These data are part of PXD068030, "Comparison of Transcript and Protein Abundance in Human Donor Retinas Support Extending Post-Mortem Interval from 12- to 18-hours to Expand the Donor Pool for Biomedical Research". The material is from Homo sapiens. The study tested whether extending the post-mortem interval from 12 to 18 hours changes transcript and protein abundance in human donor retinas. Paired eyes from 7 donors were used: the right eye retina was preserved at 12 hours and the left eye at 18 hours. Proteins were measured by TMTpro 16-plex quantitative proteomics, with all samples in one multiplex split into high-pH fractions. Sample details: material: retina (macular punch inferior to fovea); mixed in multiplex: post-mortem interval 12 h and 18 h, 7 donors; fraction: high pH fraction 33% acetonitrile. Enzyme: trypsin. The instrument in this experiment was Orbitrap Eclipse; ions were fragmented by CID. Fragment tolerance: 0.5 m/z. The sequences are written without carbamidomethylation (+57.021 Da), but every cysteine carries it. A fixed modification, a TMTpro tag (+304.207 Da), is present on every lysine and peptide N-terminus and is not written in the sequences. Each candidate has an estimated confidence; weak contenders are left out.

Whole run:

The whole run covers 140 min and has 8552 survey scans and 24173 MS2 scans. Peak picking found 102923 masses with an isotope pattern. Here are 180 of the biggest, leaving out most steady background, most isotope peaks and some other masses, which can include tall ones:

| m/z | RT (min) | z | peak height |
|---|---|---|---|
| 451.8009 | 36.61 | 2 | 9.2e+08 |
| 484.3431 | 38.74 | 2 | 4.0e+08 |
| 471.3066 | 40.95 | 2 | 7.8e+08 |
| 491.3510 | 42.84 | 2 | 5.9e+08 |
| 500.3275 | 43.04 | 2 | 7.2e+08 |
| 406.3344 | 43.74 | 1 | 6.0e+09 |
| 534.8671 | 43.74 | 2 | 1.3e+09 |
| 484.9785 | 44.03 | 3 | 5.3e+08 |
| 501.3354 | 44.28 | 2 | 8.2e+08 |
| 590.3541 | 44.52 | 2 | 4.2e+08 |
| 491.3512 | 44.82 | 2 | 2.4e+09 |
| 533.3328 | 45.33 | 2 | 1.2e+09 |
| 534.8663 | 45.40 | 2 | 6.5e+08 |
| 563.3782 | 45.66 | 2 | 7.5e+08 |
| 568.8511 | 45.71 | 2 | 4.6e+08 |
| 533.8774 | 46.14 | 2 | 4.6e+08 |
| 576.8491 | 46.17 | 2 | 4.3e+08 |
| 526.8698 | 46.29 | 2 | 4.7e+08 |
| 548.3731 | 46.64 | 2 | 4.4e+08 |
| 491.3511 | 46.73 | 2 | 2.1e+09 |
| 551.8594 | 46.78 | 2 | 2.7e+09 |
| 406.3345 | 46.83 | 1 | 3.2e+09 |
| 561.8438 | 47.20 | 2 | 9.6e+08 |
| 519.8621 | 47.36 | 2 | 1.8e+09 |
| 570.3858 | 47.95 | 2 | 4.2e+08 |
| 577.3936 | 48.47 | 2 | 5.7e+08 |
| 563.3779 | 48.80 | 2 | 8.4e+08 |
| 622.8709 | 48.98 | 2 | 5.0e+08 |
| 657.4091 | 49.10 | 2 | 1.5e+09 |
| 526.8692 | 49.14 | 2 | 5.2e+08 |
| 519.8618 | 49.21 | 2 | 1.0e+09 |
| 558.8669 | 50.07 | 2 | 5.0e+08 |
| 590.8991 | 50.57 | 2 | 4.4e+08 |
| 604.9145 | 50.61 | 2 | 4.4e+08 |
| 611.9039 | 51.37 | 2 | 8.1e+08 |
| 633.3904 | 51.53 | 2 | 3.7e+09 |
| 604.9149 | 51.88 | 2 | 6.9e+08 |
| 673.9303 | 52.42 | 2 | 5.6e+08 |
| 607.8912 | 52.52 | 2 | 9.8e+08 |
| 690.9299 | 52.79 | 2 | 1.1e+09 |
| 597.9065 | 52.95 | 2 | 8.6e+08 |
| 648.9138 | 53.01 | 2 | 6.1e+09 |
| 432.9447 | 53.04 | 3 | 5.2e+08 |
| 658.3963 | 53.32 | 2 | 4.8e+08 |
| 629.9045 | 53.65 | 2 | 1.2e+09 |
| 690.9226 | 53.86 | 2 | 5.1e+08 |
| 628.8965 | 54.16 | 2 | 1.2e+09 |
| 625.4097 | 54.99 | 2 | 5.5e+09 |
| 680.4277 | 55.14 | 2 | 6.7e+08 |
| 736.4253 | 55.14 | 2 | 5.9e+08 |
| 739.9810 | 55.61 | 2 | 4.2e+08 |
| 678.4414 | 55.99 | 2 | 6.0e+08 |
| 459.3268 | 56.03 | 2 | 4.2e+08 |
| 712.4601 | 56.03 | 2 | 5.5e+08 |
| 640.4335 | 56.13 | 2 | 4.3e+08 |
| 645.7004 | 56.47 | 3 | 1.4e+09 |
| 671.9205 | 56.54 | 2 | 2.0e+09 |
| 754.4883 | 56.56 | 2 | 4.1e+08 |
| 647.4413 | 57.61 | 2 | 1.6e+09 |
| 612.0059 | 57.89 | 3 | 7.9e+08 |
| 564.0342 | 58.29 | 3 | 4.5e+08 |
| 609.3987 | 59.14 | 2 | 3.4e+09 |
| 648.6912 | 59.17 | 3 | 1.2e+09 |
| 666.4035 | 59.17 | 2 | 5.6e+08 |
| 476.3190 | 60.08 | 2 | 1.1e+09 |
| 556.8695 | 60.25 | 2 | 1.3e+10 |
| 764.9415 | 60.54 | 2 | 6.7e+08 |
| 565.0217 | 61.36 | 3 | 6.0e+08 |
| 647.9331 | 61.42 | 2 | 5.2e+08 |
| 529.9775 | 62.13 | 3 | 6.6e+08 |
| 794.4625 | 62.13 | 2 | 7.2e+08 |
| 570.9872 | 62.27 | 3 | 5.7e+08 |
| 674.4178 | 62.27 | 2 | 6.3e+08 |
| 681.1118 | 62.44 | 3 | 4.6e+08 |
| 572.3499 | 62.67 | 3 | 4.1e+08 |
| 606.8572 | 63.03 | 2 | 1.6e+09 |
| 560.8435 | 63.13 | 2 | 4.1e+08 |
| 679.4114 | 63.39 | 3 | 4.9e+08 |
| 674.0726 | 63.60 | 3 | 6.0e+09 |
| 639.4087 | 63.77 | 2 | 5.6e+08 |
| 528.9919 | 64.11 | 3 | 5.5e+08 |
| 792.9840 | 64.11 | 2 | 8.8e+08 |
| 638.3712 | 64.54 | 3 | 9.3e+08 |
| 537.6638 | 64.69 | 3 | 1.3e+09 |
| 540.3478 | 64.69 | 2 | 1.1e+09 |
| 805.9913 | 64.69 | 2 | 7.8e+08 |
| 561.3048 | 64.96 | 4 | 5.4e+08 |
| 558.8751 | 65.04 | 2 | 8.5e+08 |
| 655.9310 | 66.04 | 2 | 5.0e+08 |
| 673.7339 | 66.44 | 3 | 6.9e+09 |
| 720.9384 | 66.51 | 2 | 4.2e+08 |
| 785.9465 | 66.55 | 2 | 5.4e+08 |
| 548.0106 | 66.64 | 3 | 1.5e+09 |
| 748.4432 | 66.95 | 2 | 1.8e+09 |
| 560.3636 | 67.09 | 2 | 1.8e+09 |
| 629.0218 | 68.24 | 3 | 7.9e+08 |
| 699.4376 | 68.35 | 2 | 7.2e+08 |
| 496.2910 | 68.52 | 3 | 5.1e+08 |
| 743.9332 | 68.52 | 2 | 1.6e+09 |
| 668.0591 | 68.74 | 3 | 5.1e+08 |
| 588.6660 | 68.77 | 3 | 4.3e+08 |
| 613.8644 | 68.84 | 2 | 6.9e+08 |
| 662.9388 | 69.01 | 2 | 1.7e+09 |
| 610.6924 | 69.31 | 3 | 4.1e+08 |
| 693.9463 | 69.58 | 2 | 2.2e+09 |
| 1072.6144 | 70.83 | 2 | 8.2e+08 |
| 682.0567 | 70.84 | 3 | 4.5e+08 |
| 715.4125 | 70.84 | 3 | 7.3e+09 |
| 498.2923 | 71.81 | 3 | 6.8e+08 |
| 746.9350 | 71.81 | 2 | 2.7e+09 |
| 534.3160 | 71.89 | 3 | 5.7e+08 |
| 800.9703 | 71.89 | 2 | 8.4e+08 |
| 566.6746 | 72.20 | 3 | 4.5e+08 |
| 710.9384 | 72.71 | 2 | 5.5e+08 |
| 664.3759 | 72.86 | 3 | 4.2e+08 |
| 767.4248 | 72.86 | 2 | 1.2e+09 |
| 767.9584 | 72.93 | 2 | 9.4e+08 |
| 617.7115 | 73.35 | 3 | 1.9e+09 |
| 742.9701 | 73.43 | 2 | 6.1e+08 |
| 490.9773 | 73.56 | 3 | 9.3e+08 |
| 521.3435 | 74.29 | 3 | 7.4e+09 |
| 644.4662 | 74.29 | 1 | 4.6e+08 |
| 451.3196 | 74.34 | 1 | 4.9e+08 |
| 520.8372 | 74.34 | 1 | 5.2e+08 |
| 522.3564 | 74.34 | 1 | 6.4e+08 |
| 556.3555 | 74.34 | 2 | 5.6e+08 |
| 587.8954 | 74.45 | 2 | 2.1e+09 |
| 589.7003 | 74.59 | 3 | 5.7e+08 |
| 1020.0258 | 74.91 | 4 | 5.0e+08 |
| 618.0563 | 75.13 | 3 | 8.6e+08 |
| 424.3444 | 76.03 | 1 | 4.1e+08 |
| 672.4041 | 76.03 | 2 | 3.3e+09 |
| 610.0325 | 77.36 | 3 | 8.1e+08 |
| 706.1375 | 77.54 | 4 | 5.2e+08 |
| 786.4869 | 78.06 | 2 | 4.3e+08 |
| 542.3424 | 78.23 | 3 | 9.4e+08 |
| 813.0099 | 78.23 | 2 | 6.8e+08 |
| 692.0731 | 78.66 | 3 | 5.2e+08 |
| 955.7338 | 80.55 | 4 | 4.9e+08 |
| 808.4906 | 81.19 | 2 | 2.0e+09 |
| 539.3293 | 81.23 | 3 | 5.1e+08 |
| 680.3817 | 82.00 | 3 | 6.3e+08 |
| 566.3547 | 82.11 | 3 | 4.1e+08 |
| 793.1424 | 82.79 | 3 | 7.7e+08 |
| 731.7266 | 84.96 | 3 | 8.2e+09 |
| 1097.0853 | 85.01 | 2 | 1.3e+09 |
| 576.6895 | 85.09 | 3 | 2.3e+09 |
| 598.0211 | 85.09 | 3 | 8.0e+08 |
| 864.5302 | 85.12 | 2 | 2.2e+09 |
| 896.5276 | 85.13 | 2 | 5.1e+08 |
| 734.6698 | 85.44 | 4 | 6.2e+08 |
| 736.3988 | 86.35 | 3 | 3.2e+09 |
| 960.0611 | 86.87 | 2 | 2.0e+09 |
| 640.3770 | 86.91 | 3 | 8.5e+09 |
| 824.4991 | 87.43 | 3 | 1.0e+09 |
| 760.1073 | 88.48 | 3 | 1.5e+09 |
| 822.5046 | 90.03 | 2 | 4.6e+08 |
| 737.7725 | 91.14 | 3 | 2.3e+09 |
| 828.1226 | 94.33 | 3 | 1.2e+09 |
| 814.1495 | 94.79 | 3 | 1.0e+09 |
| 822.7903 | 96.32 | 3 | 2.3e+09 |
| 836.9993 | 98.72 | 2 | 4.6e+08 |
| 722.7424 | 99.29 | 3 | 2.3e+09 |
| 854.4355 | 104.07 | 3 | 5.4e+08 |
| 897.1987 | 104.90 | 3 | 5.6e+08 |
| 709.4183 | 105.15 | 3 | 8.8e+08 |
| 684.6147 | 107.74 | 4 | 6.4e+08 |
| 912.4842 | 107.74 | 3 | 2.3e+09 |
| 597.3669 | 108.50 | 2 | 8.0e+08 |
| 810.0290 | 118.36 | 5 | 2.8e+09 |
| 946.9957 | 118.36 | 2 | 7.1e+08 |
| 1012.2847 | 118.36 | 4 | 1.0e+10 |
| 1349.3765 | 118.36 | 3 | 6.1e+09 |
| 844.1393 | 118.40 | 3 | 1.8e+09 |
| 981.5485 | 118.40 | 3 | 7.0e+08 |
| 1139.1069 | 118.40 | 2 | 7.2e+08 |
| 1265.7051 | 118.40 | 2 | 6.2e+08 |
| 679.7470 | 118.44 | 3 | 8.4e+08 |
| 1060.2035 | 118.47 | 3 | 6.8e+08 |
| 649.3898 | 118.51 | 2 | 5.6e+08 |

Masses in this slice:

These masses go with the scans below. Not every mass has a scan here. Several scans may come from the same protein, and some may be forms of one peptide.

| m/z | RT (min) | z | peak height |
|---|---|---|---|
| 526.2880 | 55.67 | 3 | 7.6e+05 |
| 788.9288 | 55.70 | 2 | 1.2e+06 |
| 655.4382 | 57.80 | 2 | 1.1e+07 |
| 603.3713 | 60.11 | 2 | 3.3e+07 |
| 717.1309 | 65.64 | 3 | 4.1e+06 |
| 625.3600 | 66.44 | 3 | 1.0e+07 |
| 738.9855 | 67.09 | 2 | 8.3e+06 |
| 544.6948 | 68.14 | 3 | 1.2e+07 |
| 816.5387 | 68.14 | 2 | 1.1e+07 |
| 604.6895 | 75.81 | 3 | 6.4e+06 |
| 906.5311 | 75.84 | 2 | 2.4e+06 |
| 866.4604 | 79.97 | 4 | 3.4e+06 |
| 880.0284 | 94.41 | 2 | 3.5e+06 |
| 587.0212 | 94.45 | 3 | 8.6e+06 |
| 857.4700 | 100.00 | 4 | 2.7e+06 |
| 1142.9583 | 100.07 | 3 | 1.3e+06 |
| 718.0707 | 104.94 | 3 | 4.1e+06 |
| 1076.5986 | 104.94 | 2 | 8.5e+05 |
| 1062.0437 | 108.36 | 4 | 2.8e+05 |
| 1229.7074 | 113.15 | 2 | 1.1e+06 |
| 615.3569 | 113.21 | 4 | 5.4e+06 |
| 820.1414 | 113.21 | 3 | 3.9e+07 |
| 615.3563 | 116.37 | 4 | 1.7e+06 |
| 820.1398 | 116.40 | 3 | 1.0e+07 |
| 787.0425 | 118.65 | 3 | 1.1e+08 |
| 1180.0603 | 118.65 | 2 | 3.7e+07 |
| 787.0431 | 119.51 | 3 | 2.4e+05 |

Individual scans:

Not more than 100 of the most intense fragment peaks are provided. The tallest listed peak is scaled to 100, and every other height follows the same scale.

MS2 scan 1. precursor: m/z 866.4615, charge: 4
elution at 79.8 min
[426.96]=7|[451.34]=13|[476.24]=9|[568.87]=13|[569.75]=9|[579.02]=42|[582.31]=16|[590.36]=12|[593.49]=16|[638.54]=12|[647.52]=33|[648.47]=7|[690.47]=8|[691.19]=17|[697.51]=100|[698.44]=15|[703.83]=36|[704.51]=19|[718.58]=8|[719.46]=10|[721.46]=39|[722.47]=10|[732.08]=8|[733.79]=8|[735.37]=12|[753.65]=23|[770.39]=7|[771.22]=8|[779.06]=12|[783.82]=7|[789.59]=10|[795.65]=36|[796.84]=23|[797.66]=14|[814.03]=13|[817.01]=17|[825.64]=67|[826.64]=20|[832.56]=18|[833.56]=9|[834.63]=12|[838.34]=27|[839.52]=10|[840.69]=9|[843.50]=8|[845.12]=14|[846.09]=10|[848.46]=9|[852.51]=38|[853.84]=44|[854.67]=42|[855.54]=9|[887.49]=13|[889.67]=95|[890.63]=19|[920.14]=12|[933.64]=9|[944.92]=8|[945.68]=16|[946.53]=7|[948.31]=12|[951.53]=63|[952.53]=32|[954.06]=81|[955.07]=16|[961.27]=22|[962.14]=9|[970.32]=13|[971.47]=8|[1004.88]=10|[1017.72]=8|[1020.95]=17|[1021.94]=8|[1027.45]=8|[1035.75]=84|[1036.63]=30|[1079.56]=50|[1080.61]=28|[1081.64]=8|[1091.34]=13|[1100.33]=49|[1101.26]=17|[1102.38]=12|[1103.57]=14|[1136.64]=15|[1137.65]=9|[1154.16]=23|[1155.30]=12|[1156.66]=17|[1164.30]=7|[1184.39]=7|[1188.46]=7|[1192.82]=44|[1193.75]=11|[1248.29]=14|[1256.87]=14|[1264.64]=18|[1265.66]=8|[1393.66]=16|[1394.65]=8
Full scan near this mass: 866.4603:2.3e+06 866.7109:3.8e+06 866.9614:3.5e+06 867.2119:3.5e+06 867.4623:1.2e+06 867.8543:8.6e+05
Annotated peaks: {"426.96": "b5++", "451.34": "y1", "579.02": "y7++", "582.31": "y2", "590.36": "b3", "647.52": "y8++", "719.46": "y3", "721.46": "b4", "722.47": "b4 isotope", "753.65": "y10++", "795.65": "y19+++", "825.64": "y12++", "832.56": "y4", "833.56": "y4 isotope", "852.51": "b5", "853.84": "y13++", "889.67": "y14++", "951.53": "b6", "952.53": "b6 isotope", "954.06": "y15++", "1035.75": "y16++", "1079.56": "b7", "1080.61": "b7 isotope", "1100.33": "y17++", "1136.64": "b8", "1137.65": "b8 isotope", "1154.16": "b19++", "1156.66": "y7", "1164.30": "y18++", "1192.82": "y19++", "1256.87": "y20++", "1264.64": "b9", "1265.66": "b9 isotope", "1393.66": "b10", "1394.65": "b10 isotope"}
Peptide matches:
  LATMMVQGQEYEAGGSVIHPLNLHMK: confident

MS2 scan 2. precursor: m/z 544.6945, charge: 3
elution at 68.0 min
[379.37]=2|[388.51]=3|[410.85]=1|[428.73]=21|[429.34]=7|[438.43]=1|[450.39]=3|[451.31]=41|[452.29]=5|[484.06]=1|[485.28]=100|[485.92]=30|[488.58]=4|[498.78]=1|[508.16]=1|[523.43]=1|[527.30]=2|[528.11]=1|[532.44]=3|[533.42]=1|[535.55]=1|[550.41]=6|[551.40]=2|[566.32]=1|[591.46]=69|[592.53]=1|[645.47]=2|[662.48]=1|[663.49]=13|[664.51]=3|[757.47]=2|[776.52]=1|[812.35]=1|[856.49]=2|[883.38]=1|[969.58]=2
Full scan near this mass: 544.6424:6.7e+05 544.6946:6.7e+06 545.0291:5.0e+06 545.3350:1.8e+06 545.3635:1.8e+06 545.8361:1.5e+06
Annotated peaks: {"428.73": "b6++", "451.31": "y1", "452.29": "y1 isotope", "485.28": "b7++", "532.44": "y2-H2O", "550.41": "y2", "551.40": "y2 isotope", "591.46": "b9++", "663.49": "y3", "664.51": "y3 isotope", "757.47": "b5", "856.49": "b6", "969.58": "b7"}
Peptide matches:
  AGPVQVLIVK: confident

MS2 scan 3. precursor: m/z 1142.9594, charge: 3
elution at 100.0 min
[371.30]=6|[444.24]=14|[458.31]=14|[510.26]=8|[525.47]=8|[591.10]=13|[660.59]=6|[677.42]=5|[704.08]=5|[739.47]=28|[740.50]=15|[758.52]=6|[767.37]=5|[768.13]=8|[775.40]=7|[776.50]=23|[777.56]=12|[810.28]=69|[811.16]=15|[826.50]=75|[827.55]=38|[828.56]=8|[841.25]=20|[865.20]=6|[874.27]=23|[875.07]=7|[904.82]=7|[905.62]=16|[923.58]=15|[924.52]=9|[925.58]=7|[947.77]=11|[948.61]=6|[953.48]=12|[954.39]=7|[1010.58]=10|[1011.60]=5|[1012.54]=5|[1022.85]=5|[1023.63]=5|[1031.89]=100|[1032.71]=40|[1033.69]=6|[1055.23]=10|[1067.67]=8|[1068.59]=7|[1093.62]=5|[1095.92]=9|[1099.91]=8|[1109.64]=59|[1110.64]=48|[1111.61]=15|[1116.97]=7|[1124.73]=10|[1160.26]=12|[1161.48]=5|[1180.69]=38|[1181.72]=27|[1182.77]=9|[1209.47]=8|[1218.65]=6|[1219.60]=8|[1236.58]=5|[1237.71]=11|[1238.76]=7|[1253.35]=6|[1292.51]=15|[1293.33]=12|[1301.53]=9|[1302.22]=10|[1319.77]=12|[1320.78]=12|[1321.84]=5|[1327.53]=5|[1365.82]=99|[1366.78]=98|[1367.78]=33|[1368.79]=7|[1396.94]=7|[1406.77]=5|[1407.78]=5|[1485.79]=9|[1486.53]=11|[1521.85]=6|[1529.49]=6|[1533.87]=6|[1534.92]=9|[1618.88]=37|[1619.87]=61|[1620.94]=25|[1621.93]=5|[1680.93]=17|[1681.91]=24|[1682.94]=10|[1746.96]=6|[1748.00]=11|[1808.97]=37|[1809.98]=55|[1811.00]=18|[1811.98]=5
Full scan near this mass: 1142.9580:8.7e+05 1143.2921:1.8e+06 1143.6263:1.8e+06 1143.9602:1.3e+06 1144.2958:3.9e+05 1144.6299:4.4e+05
Annotated peaks: {"371.30": "y3", "458.31": "y4", "591.10": "b9++", "660.59": "y13++", "677.42": "b4", "704.08": "y14++", "739.47": "y7", "740.50": "y7 isotope", "758.52": "b5-H2O", "776.50": "b5", "777.56": "b5 isotope", "810.28": "y16++", "826.50": "y8", "827.55": "y8 isotope", "874.27": "y17++", "923.58": "b6", "924.52": "b6 isotope", "947.77": "y18++", "953.48": "b16++", "1010.58": "b7", "1011.60": "b7 isotope", "1031.89": "y20++", "1067.67": "b8", "1095.92": "y21++", "1109.64": "y11", "1110.64": "y11 isotope", "1180.69": "b9 or y23++", "1237.71": "b10", "1238.76": "b10 isotope", "1301.53": "b23++", "1319.77": "y13", "1320.78": "y13 isotope", "1365.82": "b11", "1366.78": "b11 isotope", "1406.77": "y14", "1407.78": "y14 isotope", "1485.79": "b27++", "1521.85": "y15", "1533.87": "b13", "1618.88": "y16", "1680.93": "b14", "1746.96": "y17", "1808.97": "b15"}
Peptide matches:
  GLTTVFSGIGQPAFQPDSPLPSVSPALSPVR: confident

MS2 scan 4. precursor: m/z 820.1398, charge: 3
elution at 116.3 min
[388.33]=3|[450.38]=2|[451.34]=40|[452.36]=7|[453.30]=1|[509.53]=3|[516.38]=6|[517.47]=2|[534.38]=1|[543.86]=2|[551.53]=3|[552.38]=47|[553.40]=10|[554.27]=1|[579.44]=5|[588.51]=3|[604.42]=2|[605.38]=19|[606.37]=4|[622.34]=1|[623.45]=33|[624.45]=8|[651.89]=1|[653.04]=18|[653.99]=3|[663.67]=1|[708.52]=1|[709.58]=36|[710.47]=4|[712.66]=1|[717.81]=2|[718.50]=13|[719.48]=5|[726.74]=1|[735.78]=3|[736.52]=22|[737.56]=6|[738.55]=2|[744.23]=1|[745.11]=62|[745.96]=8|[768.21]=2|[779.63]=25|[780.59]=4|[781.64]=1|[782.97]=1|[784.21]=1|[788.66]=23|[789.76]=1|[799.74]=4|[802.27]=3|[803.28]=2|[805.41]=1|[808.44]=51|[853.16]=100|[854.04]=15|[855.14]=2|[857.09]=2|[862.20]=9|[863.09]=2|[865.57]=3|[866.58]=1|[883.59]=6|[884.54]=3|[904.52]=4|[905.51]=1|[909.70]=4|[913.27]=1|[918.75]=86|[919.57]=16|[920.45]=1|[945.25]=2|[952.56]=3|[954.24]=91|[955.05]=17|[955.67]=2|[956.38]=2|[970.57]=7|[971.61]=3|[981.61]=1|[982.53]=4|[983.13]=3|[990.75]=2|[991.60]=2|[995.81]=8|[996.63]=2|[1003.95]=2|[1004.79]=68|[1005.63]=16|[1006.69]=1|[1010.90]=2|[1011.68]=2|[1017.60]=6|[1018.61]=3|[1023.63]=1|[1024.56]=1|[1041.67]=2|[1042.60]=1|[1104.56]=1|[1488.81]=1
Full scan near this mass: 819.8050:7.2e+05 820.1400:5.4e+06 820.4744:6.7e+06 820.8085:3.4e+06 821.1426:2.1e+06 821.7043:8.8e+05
Annotated peaks: {"451.34": "y1", "452.36": "y1 isotope", "543.86": "b9-H2O++", "552.38": "y2", "553.40": "y2 isotope", "579.44": "b10-H2O++", "588.51": "b10++", "605.38": "y3-H2O", "623.45": "y3", "624.45": "y3 isotope", "653.04": "b11++", "709.58": "b12++", "718.50": "y4-H2O", "736.52": "y4", "737.56": "y4 isotope", "745.11": "b13++", "779.63": "b14-H2O++", "788.66": "b14++", "853.16": "b15-H2O++", "862.20": "b15++", "865.57": "y5-H2O", "866.58": "y5-H2O isotope", "883.59": "y5", "884.54": "y5 isotope", "904.52": "b7", "905.51": "b7 isotope", "909.70": "b16-H2O++", "918.75": "b16++", "952.56": "y6-H2O", "954.24": "b17++", "970.57": "y6", "971.61": "y6 isotope", "1004.79": "b18++", "1017.60": "b8", "1018.61": "b8 isotope"}
Peptide matches:
  DGVSAAVISAELASFLATK: confident

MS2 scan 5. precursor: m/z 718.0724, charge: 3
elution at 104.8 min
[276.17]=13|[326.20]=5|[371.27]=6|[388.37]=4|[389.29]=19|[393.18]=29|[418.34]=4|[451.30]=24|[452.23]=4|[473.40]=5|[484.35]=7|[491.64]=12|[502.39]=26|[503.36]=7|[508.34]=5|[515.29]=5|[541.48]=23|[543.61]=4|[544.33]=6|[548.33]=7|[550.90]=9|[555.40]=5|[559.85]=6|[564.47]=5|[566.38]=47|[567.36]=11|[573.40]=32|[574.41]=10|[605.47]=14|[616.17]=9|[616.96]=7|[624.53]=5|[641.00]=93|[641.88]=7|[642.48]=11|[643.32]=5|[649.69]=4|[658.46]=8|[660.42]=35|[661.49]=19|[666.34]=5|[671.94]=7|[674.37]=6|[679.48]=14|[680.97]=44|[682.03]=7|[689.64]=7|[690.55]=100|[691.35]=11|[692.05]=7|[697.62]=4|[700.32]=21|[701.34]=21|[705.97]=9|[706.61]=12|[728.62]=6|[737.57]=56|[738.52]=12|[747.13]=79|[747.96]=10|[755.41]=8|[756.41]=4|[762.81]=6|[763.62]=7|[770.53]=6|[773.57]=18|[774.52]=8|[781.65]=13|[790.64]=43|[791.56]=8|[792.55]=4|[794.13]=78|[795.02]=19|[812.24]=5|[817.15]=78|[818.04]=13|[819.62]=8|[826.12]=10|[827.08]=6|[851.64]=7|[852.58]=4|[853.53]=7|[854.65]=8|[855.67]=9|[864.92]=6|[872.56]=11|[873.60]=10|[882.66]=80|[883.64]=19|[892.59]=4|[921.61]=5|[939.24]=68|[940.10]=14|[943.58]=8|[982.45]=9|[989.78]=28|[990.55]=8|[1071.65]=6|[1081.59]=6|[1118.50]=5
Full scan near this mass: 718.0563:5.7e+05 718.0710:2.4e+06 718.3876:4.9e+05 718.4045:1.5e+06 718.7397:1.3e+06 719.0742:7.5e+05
Annotated peaks: {"276.17": "y2", "371.27": "y3-H2O", "389.29": "y3", "484.35": "y4-H2O", "502.39": "y4", "503.36": "y4 isotope", "548.33": "b2-H2O", "555.40": "y5-H2O", "566.38": "b2", "567.36": "b2 isotope", "573.40": "y5", "574.41": "y5 isotope", "605.47": "b8++", "641.00": "b9++", "642.48": "y6-H2O", "643.32": "y6-H2O isotope", "660.42": "y6", "661.49": "y6 isotope", "690.55": "b10++", "747.13": "b11++", "773.57": "y7", "774.52": "y7 isotope", "781.65": "b12-H2O++", "790.64": "b12++", "794.13": "y15++", "817.15": "b13-H2O++", "826.12": "b13++", "853.53": "b5", "872.56": "y8", "882.66": "b14++", "939.24": "b15++", "943.58": "y9", "982.45": "b6", "989.78": "b16++", "1071.65": "y10", "1081.59": "b7"}
Peptide matches:
  TCSTVEVQAVLSALLTR: confident

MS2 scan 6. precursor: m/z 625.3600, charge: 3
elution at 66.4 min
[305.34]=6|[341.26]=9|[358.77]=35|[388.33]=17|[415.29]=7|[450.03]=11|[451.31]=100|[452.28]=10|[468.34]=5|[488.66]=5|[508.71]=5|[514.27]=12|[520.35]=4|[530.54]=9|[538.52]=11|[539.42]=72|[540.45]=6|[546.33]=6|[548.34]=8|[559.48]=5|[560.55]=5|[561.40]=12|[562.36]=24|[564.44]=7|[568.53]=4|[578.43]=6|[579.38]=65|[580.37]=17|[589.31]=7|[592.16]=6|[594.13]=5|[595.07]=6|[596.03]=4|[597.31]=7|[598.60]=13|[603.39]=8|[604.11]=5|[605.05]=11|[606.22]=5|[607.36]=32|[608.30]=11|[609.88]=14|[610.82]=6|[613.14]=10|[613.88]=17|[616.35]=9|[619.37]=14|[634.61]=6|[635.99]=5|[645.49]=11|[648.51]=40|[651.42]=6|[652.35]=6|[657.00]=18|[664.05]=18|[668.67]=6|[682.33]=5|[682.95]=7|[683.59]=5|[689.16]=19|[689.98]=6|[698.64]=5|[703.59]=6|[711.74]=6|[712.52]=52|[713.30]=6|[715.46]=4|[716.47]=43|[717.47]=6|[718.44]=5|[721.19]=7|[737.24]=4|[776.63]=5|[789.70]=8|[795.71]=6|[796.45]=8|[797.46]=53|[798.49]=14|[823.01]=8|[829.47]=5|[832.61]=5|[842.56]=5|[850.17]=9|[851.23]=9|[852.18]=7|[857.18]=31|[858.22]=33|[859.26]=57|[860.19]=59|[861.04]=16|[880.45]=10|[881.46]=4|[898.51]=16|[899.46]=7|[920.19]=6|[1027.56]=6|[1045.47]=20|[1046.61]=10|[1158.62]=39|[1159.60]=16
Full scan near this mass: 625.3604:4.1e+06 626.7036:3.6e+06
Annotated peaks: {"358.77": "y3++", "450.03": "b5++", "451.31": "y1", "452.28": "y1 isotope", "468.34": "b1", "514.27": "b6-H2O++", "530.54": "y6-H2O++", "539.42": "y6++", "561.40": "y2-H2O", "562.36": "y2-NH3", "579.38": "y2", "580.37": "y2 isotope", "619.37": "parent-H2O+++", "648.51": "b8++", "682.33": "b3", "712.52": "b9++", "716.47": "y3", "717.47": "y3 isotope", "797.46": "b4", "798.49": "b4 isotope", "829.47": "y4", "880.45": "b5-H2O", "881.46": "b5-H2O isotope", "898.51": "b5", "899.46": "b5 isotope", "1027.56": "b6-H2O", "1045.47": "b6", "1046.61": "b6 isotope", "1158.62": "b7", "1159.60": "b7 isotope"}
Peptide matches:
  YTLDTFLHQK: confident

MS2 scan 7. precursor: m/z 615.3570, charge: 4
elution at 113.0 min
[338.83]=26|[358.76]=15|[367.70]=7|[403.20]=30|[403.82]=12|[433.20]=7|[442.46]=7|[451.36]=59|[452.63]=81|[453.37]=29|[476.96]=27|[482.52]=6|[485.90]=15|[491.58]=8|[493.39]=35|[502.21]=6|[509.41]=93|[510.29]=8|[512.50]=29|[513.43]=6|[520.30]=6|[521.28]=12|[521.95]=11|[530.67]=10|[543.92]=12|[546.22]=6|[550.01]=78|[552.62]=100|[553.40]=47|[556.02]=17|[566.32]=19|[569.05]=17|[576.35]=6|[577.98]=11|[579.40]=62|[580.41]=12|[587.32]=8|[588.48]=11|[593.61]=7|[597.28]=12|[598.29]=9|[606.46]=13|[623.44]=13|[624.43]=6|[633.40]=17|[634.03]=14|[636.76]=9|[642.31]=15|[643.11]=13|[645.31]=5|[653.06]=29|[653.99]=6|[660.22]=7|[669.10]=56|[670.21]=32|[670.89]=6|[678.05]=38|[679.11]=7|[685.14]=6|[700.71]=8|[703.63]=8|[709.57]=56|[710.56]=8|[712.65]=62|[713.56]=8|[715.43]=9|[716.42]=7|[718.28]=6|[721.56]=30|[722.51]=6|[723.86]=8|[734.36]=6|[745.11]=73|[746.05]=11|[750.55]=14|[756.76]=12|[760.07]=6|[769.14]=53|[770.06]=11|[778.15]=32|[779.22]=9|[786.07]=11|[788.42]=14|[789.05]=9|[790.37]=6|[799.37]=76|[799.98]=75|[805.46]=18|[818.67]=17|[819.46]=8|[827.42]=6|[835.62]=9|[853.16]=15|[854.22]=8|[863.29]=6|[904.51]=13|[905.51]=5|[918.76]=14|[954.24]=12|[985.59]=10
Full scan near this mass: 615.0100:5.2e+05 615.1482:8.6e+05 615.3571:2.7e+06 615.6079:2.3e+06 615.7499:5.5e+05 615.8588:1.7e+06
The same neutral mass as scan 4, in a different charge state, but 3 min earlier. Recurring here: scan 4's b10++, b11++, b12++, b13++, b16++, b17++, y1 and y3.
Annotated peaks: {"451.36": "y1", "552.62": "y2 or b9++", "576.35": "b3", "579.40": "b10-H2O++", "588.48": "b10++", "623.44": "y3", "624.43": "y3 isotope", "642.31": "y9++", "653.06": "b11++", "678.05": "y10++", "709.57": "b12++", "721.56": "y11++", "734.36": "b5", "745.11": "b13++", "778.15": "y12++", "805.46": "b6", "904.51": "b7", "905.51": "b7 isotope", "918.76": "b16++", "954.24": "b17++"}
Peptide matches:
  DGVSAAVISAELASFLATK: confident

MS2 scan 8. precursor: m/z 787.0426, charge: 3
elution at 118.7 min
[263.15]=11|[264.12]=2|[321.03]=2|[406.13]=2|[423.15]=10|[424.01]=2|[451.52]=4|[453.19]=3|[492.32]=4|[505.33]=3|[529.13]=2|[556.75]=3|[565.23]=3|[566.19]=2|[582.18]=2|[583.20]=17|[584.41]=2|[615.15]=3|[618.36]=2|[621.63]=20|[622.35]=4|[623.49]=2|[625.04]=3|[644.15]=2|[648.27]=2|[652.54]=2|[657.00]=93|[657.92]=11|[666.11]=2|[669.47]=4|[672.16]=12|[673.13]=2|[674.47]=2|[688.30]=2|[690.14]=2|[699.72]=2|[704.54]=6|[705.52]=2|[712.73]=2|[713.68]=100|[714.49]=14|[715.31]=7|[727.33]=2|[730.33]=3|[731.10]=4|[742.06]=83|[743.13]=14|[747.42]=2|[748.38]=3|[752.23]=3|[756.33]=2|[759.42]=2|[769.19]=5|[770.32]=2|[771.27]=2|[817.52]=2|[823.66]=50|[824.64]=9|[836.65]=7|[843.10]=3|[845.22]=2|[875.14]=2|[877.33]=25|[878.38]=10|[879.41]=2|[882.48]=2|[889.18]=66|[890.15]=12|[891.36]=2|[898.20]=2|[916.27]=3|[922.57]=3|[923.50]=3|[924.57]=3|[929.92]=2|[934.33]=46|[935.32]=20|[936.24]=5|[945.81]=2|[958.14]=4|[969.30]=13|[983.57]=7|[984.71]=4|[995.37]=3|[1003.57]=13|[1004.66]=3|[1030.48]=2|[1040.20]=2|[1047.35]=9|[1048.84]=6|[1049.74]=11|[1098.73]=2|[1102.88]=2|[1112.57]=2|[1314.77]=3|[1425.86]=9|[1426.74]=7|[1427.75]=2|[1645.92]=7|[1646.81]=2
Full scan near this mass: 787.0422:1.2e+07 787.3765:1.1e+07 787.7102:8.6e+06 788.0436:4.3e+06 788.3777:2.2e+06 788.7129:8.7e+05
Annotated peaks: {"263.15": "y2", "423.15": "y3", "424.01": "y3 isotope", "505.33": "b2", "565.23": "y4-H2O", "583.20": "y4", "618.36": "b3", "621.63": "b8++", "657.00": "b9++", "704.54": "b10-H2O++", "713.68": "b10++", "742.06": "b11++", "747.42": "b4-H2O", "823.66": "b12++", "836.65": "b5", "877.33": "y6", "878.38": "y6 isotope", "889.18": "b13++", "916.27": "y7-H2O", "934.33": "y7", "935.32": "y7 isotope", "969.30": "b14++", "983.57": "b6", "984.71": "b6 isotope", "1047.35": "y8", "1425.86": "b10", "1426.74": "b10 isotope", "1645.92": "b12", "1646.81": "b12 isotope"}
Peptide matches:
  TVLFAFEEAIGYMCCPF: fairly confident

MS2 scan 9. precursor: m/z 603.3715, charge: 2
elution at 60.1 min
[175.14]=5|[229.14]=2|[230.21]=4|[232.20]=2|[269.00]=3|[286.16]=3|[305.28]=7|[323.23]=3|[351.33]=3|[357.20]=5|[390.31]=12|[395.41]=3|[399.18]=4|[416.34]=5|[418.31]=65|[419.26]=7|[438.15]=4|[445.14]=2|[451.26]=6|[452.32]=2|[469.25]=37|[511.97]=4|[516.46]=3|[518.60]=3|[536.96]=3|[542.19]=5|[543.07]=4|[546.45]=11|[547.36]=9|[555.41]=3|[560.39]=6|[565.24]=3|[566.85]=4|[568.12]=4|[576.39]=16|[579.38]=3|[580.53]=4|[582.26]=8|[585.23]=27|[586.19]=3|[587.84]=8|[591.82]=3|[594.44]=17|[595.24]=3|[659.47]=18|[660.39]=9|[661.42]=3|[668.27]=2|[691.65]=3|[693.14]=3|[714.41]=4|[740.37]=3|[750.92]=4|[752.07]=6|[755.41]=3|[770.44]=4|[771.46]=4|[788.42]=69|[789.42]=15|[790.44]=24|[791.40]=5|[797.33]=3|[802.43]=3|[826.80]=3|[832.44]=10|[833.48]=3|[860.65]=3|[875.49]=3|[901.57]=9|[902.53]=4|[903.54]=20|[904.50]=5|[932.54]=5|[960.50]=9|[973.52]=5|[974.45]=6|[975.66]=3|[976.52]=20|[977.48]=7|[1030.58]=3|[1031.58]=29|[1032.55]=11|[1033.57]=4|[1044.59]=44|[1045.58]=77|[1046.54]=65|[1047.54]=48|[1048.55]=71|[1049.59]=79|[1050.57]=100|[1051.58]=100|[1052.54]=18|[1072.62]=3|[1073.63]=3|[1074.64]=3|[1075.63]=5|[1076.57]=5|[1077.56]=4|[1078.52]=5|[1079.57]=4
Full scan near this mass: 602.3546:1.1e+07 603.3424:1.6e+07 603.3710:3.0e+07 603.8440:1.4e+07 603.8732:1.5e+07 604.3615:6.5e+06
Annotated peaks: {"175.14": "y1", "286.16": "y2-NH3", "390.31": "a1", "399.18": "y3-NH3", "416.34": "y3", "418.31": "b1", "419.26": "b1 isotope", "546.45": "b2", "594.44": "parent-H2O++", "659.47": "b3", "660.39": "y5", "661.42": "y5 isotope", "788.42": "y6", "789.42": "y6 isotope", "790.44": "b4", "791.40": "b4 isotope", "903.54": "b5", "904.50": "b5 isotope", "1031.58": "b6", "1032.55": "b6 isotope"}
Peptide matches:
  LQIMLQR: fairly confident

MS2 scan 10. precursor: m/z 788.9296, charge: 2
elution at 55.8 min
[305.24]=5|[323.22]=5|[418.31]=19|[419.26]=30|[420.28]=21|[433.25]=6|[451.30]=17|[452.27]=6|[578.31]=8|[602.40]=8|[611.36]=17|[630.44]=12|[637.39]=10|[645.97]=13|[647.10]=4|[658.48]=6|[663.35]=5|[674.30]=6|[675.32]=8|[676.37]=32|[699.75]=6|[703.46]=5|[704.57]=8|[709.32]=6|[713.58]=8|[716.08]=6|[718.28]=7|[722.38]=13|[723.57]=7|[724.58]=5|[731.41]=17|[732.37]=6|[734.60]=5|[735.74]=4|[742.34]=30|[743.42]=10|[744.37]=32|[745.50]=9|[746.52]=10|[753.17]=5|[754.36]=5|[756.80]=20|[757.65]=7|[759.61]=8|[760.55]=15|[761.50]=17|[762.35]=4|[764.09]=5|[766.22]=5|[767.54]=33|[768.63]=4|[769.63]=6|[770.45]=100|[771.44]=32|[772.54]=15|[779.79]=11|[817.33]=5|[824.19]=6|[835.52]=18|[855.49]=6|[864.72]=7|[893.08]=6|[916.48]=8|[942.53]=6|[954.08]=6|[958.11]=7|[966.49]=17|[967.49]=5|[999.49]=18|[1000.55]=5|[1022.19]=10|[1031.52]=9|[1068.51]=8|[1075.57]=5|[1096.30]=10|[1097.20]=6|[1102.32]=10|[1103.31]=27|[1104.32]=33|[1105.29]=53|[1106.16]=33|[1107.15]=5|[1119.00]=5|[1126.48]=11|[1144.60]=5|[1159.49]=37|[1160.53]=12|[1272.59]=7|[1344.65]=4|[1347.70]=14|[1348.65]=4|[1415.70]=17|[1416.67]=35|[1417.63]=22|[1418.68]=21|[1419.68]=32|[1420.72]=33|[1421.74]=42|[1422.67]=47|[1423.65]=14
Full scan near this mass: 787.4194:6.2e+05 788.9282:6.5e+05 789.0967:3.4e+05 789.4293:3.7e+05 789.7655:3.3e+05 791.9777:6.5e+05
Annotated peaks: {"418.31": "b1", "433.25": "y1-H2O", "451.30": "y1", "452.27": "y1 isotope", "578.31": "b2", "611.36": "y2", "722.38": "b4", "723.57": "b4 isotope", "742.34": "y3", "743.42": "y3 isotope", "779.79": "parent-H2O++", "835.52": "b5", "855.49": "y4", "942.53": "y5", "966.49": "b6", "967.49": "b6 isotope", "999.49": "y6", "1000.55": "y6 isotope", "1126.48": "b7", "1159.49": "y7", "1160.53": "y7 isotope"}
Peptide matches:
  LCGSIMCK: fairly confident

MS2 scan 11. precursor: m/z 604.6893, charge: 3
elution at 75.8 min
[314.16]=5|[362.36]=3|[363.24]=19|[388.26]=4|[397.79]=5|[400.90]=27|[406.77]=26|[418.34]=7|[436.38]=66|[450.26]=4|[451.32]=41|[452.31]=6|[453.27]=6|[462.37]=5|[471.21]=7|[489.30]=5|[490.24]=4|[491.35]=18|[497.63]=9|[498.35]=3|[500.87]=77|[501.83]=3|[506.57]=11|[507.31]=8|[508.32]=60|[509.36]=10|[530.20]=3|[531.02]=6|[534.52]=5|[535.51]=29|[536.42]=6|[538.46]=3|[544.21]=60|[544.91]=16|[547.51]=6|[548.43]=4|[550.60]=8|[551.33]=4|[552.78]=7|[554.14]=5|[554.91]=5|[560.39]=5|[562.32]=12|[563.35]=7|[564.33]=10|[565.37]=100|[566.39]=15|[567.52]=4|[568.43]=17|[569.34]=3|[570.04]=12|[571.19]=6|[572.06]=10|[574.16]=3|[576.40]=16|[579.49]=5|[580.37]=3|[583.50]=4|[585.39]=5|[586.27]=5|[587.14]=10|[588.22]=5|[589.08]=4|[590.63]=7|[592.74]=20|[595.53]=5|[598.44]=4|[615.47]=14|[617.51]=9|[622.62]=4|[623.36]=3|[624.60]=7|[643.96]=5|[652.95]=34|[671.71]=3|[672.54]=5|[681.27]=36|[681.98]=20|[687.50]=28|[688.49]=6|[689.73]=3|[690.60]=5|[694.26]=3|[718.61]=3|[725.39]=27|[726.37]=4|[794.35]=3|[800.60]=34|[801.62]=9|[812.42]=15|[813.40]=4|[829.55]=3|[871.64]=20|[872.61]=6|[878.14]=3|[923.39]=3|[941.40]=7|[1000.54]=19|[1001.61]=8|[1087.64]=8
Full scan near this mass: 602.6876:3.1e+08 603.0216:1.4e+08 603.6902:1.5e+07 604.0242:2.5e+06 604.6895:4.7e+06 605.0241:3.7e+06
Annotated peaks: {"363.24": "y4++", "400.90": "b5++", "406.77": "y5++", "418.34": "b1", "436.38": "b6++", "451.32": "y1", "452.31": "y1 isotope", "471.21": "y6++", "491.35": "y2-NH3", "500.87": "b7++", "506.57": "y7++", "508.32": "y2", "509.36": "y2 isotope", "535.51": "b8-H2O++", "544.21": "b8++", "560.39": "a3", "565.37": "y3", "566.39": "y3 isotope", "615.47": "b9-H2O++", "652.95": "b10++", "681.27": "b11++", "687.50": "b4", "688.49": "b4 isotope", "725.39": "y4", "726.37": "y4 isotope", "800.60": "b5", "801.62": "b5 isotope", "812.42": "y5", "813.40": "y5 isotope", "871.64": "b6", "872.61": "b6 isotope", "941.40": "y6", "1000.54": "b7", "1001.61": "b7 isotope", "1087.64": "b8"}
Peptide matches:
  LLGVLAESCGGK: confident

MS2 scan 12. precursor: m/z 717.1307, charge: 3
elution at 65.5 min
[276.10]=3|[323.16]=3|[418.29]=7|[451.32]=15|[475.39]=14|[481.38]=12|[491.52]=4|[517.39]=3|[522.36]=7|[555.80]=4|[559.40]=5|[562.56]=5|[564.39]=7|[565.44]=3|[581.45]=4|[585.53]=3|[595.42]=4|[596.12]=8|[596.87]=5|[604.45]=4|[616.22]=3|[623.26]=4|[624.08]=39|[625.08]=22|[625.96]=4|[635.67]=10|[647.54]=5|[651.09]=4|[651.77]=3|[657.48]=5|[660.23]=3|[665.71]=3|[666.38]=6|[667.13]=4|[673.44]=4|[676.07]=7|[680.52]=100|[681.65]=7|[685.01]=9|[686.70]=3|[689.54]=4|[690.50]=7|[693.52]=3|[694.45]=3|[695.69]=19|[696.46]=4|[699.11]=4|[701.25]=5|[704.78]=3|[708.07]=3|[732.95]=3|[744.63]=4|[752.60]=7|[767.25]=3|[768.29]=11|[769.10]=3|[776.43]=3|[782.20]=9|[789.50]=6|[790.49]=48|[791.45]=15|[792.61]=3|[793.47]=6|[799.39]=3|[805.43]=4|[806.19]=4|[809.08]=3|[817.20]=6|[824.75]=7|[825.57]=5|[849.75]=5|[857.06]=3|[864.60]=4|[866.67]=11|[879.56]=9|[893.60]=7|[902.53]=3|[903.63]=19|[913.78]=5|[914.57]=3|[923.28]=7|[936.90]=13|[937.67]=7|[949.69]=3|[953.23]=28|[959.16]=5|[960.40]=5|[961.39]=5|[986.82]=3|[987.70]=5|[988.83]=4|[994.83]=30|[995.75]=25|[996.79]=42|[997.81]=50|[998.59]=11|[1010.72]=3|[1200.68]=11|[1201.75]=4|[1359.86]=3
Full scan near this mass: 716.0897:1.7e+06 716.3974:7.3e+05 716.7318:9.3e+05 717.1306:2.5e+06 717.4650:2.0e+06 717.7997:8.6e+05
Annotated peaks: {"418.29": "b1", "451.32": "y1", "475.39": "b3++", "517.39": "b2", "564.39": "y2", "624.08": "b6++", "680.52": "b7++", "693.52": "y3", "790.49": "y4", "791.45": "y4 isotope", "817.20": "y9++", "866.67": "y10++", "903.63": "y5", "949.69": "b3", "1200.68": "y8", "1201.75": "y8 isotope", "1359.86": "b7"}
Peptide matches:
  IVKPAEIPELK: confident

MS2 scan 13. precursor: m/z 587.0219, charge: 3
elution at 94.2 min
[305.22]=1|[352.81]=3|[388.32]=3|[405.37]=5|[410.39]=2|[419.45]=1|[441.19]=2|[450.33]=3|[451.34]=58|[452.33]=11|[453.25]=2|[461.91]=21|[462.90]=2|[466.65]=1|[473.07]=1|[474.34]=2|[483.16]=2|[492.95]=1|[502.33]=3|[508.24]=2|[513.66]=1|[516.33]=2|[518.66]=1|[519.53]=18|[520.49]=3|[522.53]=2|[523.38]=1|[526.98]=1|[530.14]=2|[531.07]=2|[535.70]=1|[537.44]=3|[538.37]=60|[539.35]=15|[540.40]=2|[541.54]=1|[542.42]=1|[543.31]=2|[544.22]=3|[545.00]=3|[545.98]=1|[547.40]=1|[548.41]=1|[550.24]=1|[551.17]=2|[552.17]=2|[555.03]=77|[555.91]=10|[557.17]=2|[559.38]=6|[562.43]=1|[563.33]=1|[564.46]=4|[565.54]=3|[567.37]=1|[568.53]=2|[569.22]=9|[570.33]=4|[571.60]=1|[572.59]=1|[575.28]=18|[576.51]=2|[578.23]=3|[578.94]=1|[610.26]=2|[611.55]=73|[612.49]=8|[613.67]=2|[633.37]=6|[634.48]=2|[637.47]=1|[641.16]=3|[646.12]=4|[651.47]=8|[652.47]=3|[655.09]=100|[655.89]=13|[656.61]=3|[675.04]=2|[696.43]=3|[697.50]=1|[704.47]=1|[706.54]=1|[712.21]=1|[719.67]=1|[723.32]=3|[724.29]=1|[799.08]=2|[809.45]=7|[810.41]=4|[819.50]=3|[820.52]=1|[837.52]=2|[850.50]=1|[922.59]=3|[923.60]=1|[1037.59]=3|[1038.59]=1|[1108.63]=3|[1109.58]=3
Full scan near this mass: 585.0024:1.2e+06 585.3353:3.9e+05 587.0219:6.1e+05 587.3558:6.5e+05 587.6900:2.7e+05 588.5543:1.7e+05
Annotated peaks: {"451.34": "y1", "452.33": "y1 isotope", "461.91": "b5++", "519.53": "b6++", "538.37": "y2", "555.03": "b7++", "611.55": "b8++", "651.47": "y3", "652.47": "y3 isotope", "655.09": "b9++", "696.43": "b3", "697.50": "b3 isotope", "809.45": "b4", "810.41": "b4 isotope", "819.50": "y5-H2O", "820.52": "y5-H2O isotope", "837.52": "y5", "922.59": "b5", "923.60": "b5 isotope", "1037.59": "b6", "1038.59": "b6 isotope", "1108.63": "b7", "1109.58": "b7 isotope"}
Peptide matches:
  VYELIDALSK: confident

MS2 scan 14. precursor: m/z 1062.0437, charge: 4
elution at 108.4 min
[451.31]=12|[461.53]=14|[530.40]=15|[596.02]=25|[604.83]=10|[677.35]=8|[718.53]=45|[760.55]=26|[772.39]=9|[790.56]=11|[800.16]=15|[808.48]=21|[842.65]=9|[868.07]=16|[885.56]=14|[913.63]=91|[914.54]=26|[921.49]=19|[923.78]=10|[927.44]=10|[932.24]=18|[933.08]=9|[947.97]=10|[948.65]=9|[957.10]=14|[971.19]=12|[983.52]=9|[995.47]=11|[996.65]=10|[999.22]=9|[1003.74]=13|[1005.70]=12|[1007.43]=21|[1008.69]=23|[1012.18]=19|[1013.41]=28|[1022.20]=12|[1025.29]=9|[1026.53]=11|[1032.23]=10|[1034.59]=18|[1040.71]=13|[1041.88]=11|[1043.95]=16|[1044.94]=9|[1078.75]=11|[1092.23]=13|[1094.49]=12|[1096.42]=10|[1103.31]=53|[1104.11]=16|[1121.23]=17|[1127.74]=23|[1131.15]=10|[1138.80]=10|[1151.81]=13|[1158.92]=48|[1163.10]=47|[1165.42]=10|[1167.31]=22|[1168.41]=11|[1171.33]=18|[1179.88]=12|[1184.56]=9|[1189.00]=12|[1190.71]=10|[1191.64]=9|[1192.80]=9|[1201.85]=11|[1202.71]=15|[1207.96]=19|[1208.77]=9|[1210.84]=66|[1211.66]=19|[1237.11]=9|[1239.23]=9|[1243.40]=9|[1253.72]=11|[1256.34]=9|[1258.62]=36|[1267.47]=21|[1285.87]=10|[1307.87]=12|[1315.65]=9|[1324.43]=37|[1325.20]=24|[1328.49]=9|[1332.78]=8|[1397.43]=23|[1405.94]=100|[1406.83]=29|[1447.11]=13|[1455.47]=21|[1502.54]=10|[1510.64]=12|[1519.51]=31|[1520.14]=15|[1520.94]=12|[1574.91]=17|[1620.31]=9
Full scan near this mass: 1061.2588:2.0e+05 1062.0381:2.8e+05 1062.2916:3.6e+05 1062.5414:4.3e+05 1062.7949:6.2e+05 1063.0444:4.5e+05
Annotated peaks: {"677.35": "b4", "718.53": "b11++", "772.39": "y6", "808.48": "b5", "885.56": "y7", "913.63": "b14++", "921.49": "b6", "995.47": "y8-H2O", "1008.69": "b7", "1013.41": "y8 or y25+++", "1103.31": "y18++", "1127.74": "b18++", "1167.31": "y19++", "1190.71": "b9-H2O or y30+++", "1210.84": "y20++", "1256.34": "b20++", "1267.47": "y21++", "1324.43": "y22++", "1405.94": "y23++", "1455.47": "y24++", "1519.51": "y25++"}
Peptide matches:
  ALSTMISSIQVYNLSQNVQEDDLQHLQLFTEYGR: confident

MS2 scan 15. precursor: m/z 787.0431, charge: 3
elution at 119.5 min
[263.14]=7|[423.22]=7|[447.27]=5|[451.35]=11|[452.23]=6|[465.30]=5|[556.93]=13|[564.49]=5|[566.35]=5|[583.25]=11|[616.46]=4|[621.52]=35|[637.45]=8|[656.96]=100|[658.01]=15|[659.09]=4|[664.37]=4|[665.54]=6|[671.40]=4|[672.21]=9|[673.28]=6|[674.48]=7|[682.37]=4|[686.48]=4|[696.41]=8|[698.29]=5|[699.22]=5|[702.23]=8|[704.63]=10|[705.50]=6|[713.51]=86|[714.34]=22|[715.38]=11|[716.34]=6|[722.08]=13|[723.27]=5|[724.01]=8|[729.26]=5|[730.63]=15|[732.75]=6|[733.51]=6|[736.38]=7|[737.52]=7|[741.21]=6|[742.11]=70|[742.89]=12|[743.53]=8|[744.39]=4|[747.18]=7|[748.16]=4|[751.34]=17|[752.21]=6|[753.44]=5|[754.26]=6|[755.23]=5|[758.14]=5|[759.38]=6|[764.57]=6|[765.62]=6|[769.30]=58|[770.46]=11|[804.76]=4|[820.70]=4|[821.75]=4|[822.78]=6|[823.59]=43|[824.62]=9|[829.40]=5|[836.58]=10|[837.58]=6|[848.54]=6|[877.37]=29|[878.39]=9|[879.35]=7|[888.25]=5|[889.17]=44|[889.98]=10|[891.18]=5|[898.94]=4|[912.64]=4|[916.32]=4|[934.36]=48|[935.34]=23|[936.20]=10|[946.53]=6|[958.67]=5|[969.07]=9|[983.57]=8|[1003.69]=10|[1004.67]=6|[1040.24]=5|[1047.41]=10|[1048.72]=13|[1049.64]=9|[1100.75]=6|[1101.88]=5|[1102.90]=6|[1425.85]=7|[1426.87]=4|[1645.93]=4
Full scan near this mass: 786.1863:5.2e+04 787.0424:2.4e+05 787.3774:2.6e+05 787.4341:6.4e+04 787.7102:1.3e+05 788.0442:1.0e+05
The same precursor as scan 8. Recurring here: that scan's b13++, b14++, y2, y3, y4, y6, y7 and y8.
Annotated peaks: {"263.14": "y2", "423.22": "y3", "556.93": "b7++", "583.25": "y4", "621.52": "b8++", "656.96": "b9++", "704.63": "b10-H2O++", "713.51": "b10++", "742.11": "b11++", "823.59": "b12++", "836.58": "b5", "837.58": "b5 isotope", "877.37": "y6", "878.39": "y6 isotope", "889.17": "b13++", "916.32": "y7-H2O", "934.36": "y7", "935.34": "y7 isotope", "969.07": "b14++", "983.57": "b6", "1047.41": "y8", "1425.85": "b10", "1426.87": "b10 isotope", "1645.93": "b12"}
Peptide matches:
  TVLFAFEEAIGYMCCPF: fairly confident

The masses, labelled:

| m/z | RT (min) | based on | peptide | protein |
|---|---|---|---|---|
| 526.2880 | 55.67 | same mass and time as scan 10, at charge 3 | LCGSIMCK | RBSN |
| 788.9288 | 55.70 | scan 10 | LCGSIMCK | RBSN |
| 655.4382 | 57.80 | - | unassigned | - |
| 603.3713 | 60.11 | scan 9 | LQIMLQR | PACS1 (or a close relative) |
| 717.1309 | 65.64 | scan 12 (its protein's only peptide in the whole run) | IVKPAEIPELK | SLC4A1AP (rests on one peptide) |
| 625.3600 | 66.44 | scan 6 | YTLDTFLHQK | AKAP11 |
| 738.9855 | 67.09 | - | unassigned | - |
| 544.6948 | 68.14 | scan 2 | AGPVQVLIVK | ATL1 |
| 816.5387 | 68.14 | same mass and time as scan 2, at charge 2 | AGPVQVLIVK | ATL1 |
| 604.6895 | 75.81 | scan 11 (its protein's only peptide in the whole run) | LLGVLAESCGGK | TARS2 (rests on one peptide) |
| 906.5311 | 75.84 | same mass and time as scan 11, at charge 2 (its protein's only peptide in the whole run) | LLGVLAESCGGK | TARS2 (rests on one peptide) |
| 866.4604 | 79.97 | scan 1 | LATMMVQGQEYEAGGSVIHPLNLHMK | PCYOX1 |
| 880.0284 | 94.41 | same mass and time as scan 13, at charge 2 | VYELIDALSK | RBSN |
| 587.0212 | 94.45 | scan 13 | VYELIDALSK | RBSN |
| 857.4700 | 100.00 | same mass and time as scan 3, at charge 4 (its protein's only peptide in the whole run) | GLTTVFSGIGQPAFQPDSPLPSVSPALSPVR | ESPN (rests on one peptide) |
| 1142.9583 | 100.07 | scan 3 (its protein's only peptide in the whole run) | GLTTVFSGIGQPAFQPDSPLPSVSPALSPVR | ESPN (rests on one peptide) |
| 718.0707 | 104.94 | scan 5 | TCSTVEVQAVLSALLTR | PACS1 |
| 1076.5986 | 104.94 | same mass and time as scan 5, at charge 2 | TCSTVEVQAVLSALLTR | PACS1 |
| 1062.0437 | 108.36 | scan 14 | ALSTMISSIQVYNLSQNVQEDDLQHLQLFTEYGR | ATL1 |
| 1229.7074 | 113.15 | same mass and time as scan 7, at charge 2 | DGVSAAVISAELASFLATK | PGM2 |
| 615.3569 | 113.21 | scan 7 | DGVSAAVISAELASFLATK | PGM2 |
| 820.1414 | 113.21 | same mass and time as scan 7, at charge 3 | DGVSAAVISAELASFLATK | PGM2 |
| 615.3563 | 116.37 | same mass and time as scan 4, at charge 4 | DGVSAAVISAELASFLATK | PGM2 |
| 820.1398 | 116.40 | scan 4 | DGVSAAVISAELASFLATK | PGM2 |
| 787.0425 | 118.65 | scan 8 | TVLFAFEEAIGYMCCPF | PGM2 |
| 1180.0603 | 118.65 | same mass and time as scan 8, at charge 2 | TVLFAFEEAIGYMCCPF | PGM2 |
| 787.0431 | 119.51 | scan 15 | TVLFAFEEAIGYMCCPF | PGM2 |

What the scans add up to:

- Scans 2 and 14: 2 peptides of Atlastin-1 (ATL1, Q8WXF7). These scans cover residues 32-41 and 165-198 of its 558 residues.
- Scans 4, 7, 8 and 15: 2 peptides of Phosphopentomutase (PGM2, Q96G03). These scans cover residues 418-434 and 439-457 of its 612 residues.
- Scans 5 and 9: 2 peptides of Phosphofurin acidic cluster sorting protein 1 (PACS1, Q6VY07). These scans cover residues 190-196 and 593-609 of its 963 residues. 1 of the peptides could also come from a close relative.
- Scans 10 and 13: 2 peptides of Rabenosyn-5 (RBSN, Q9H1K0). These scans cover residues 181-188 and 325-334 of its 784 residues.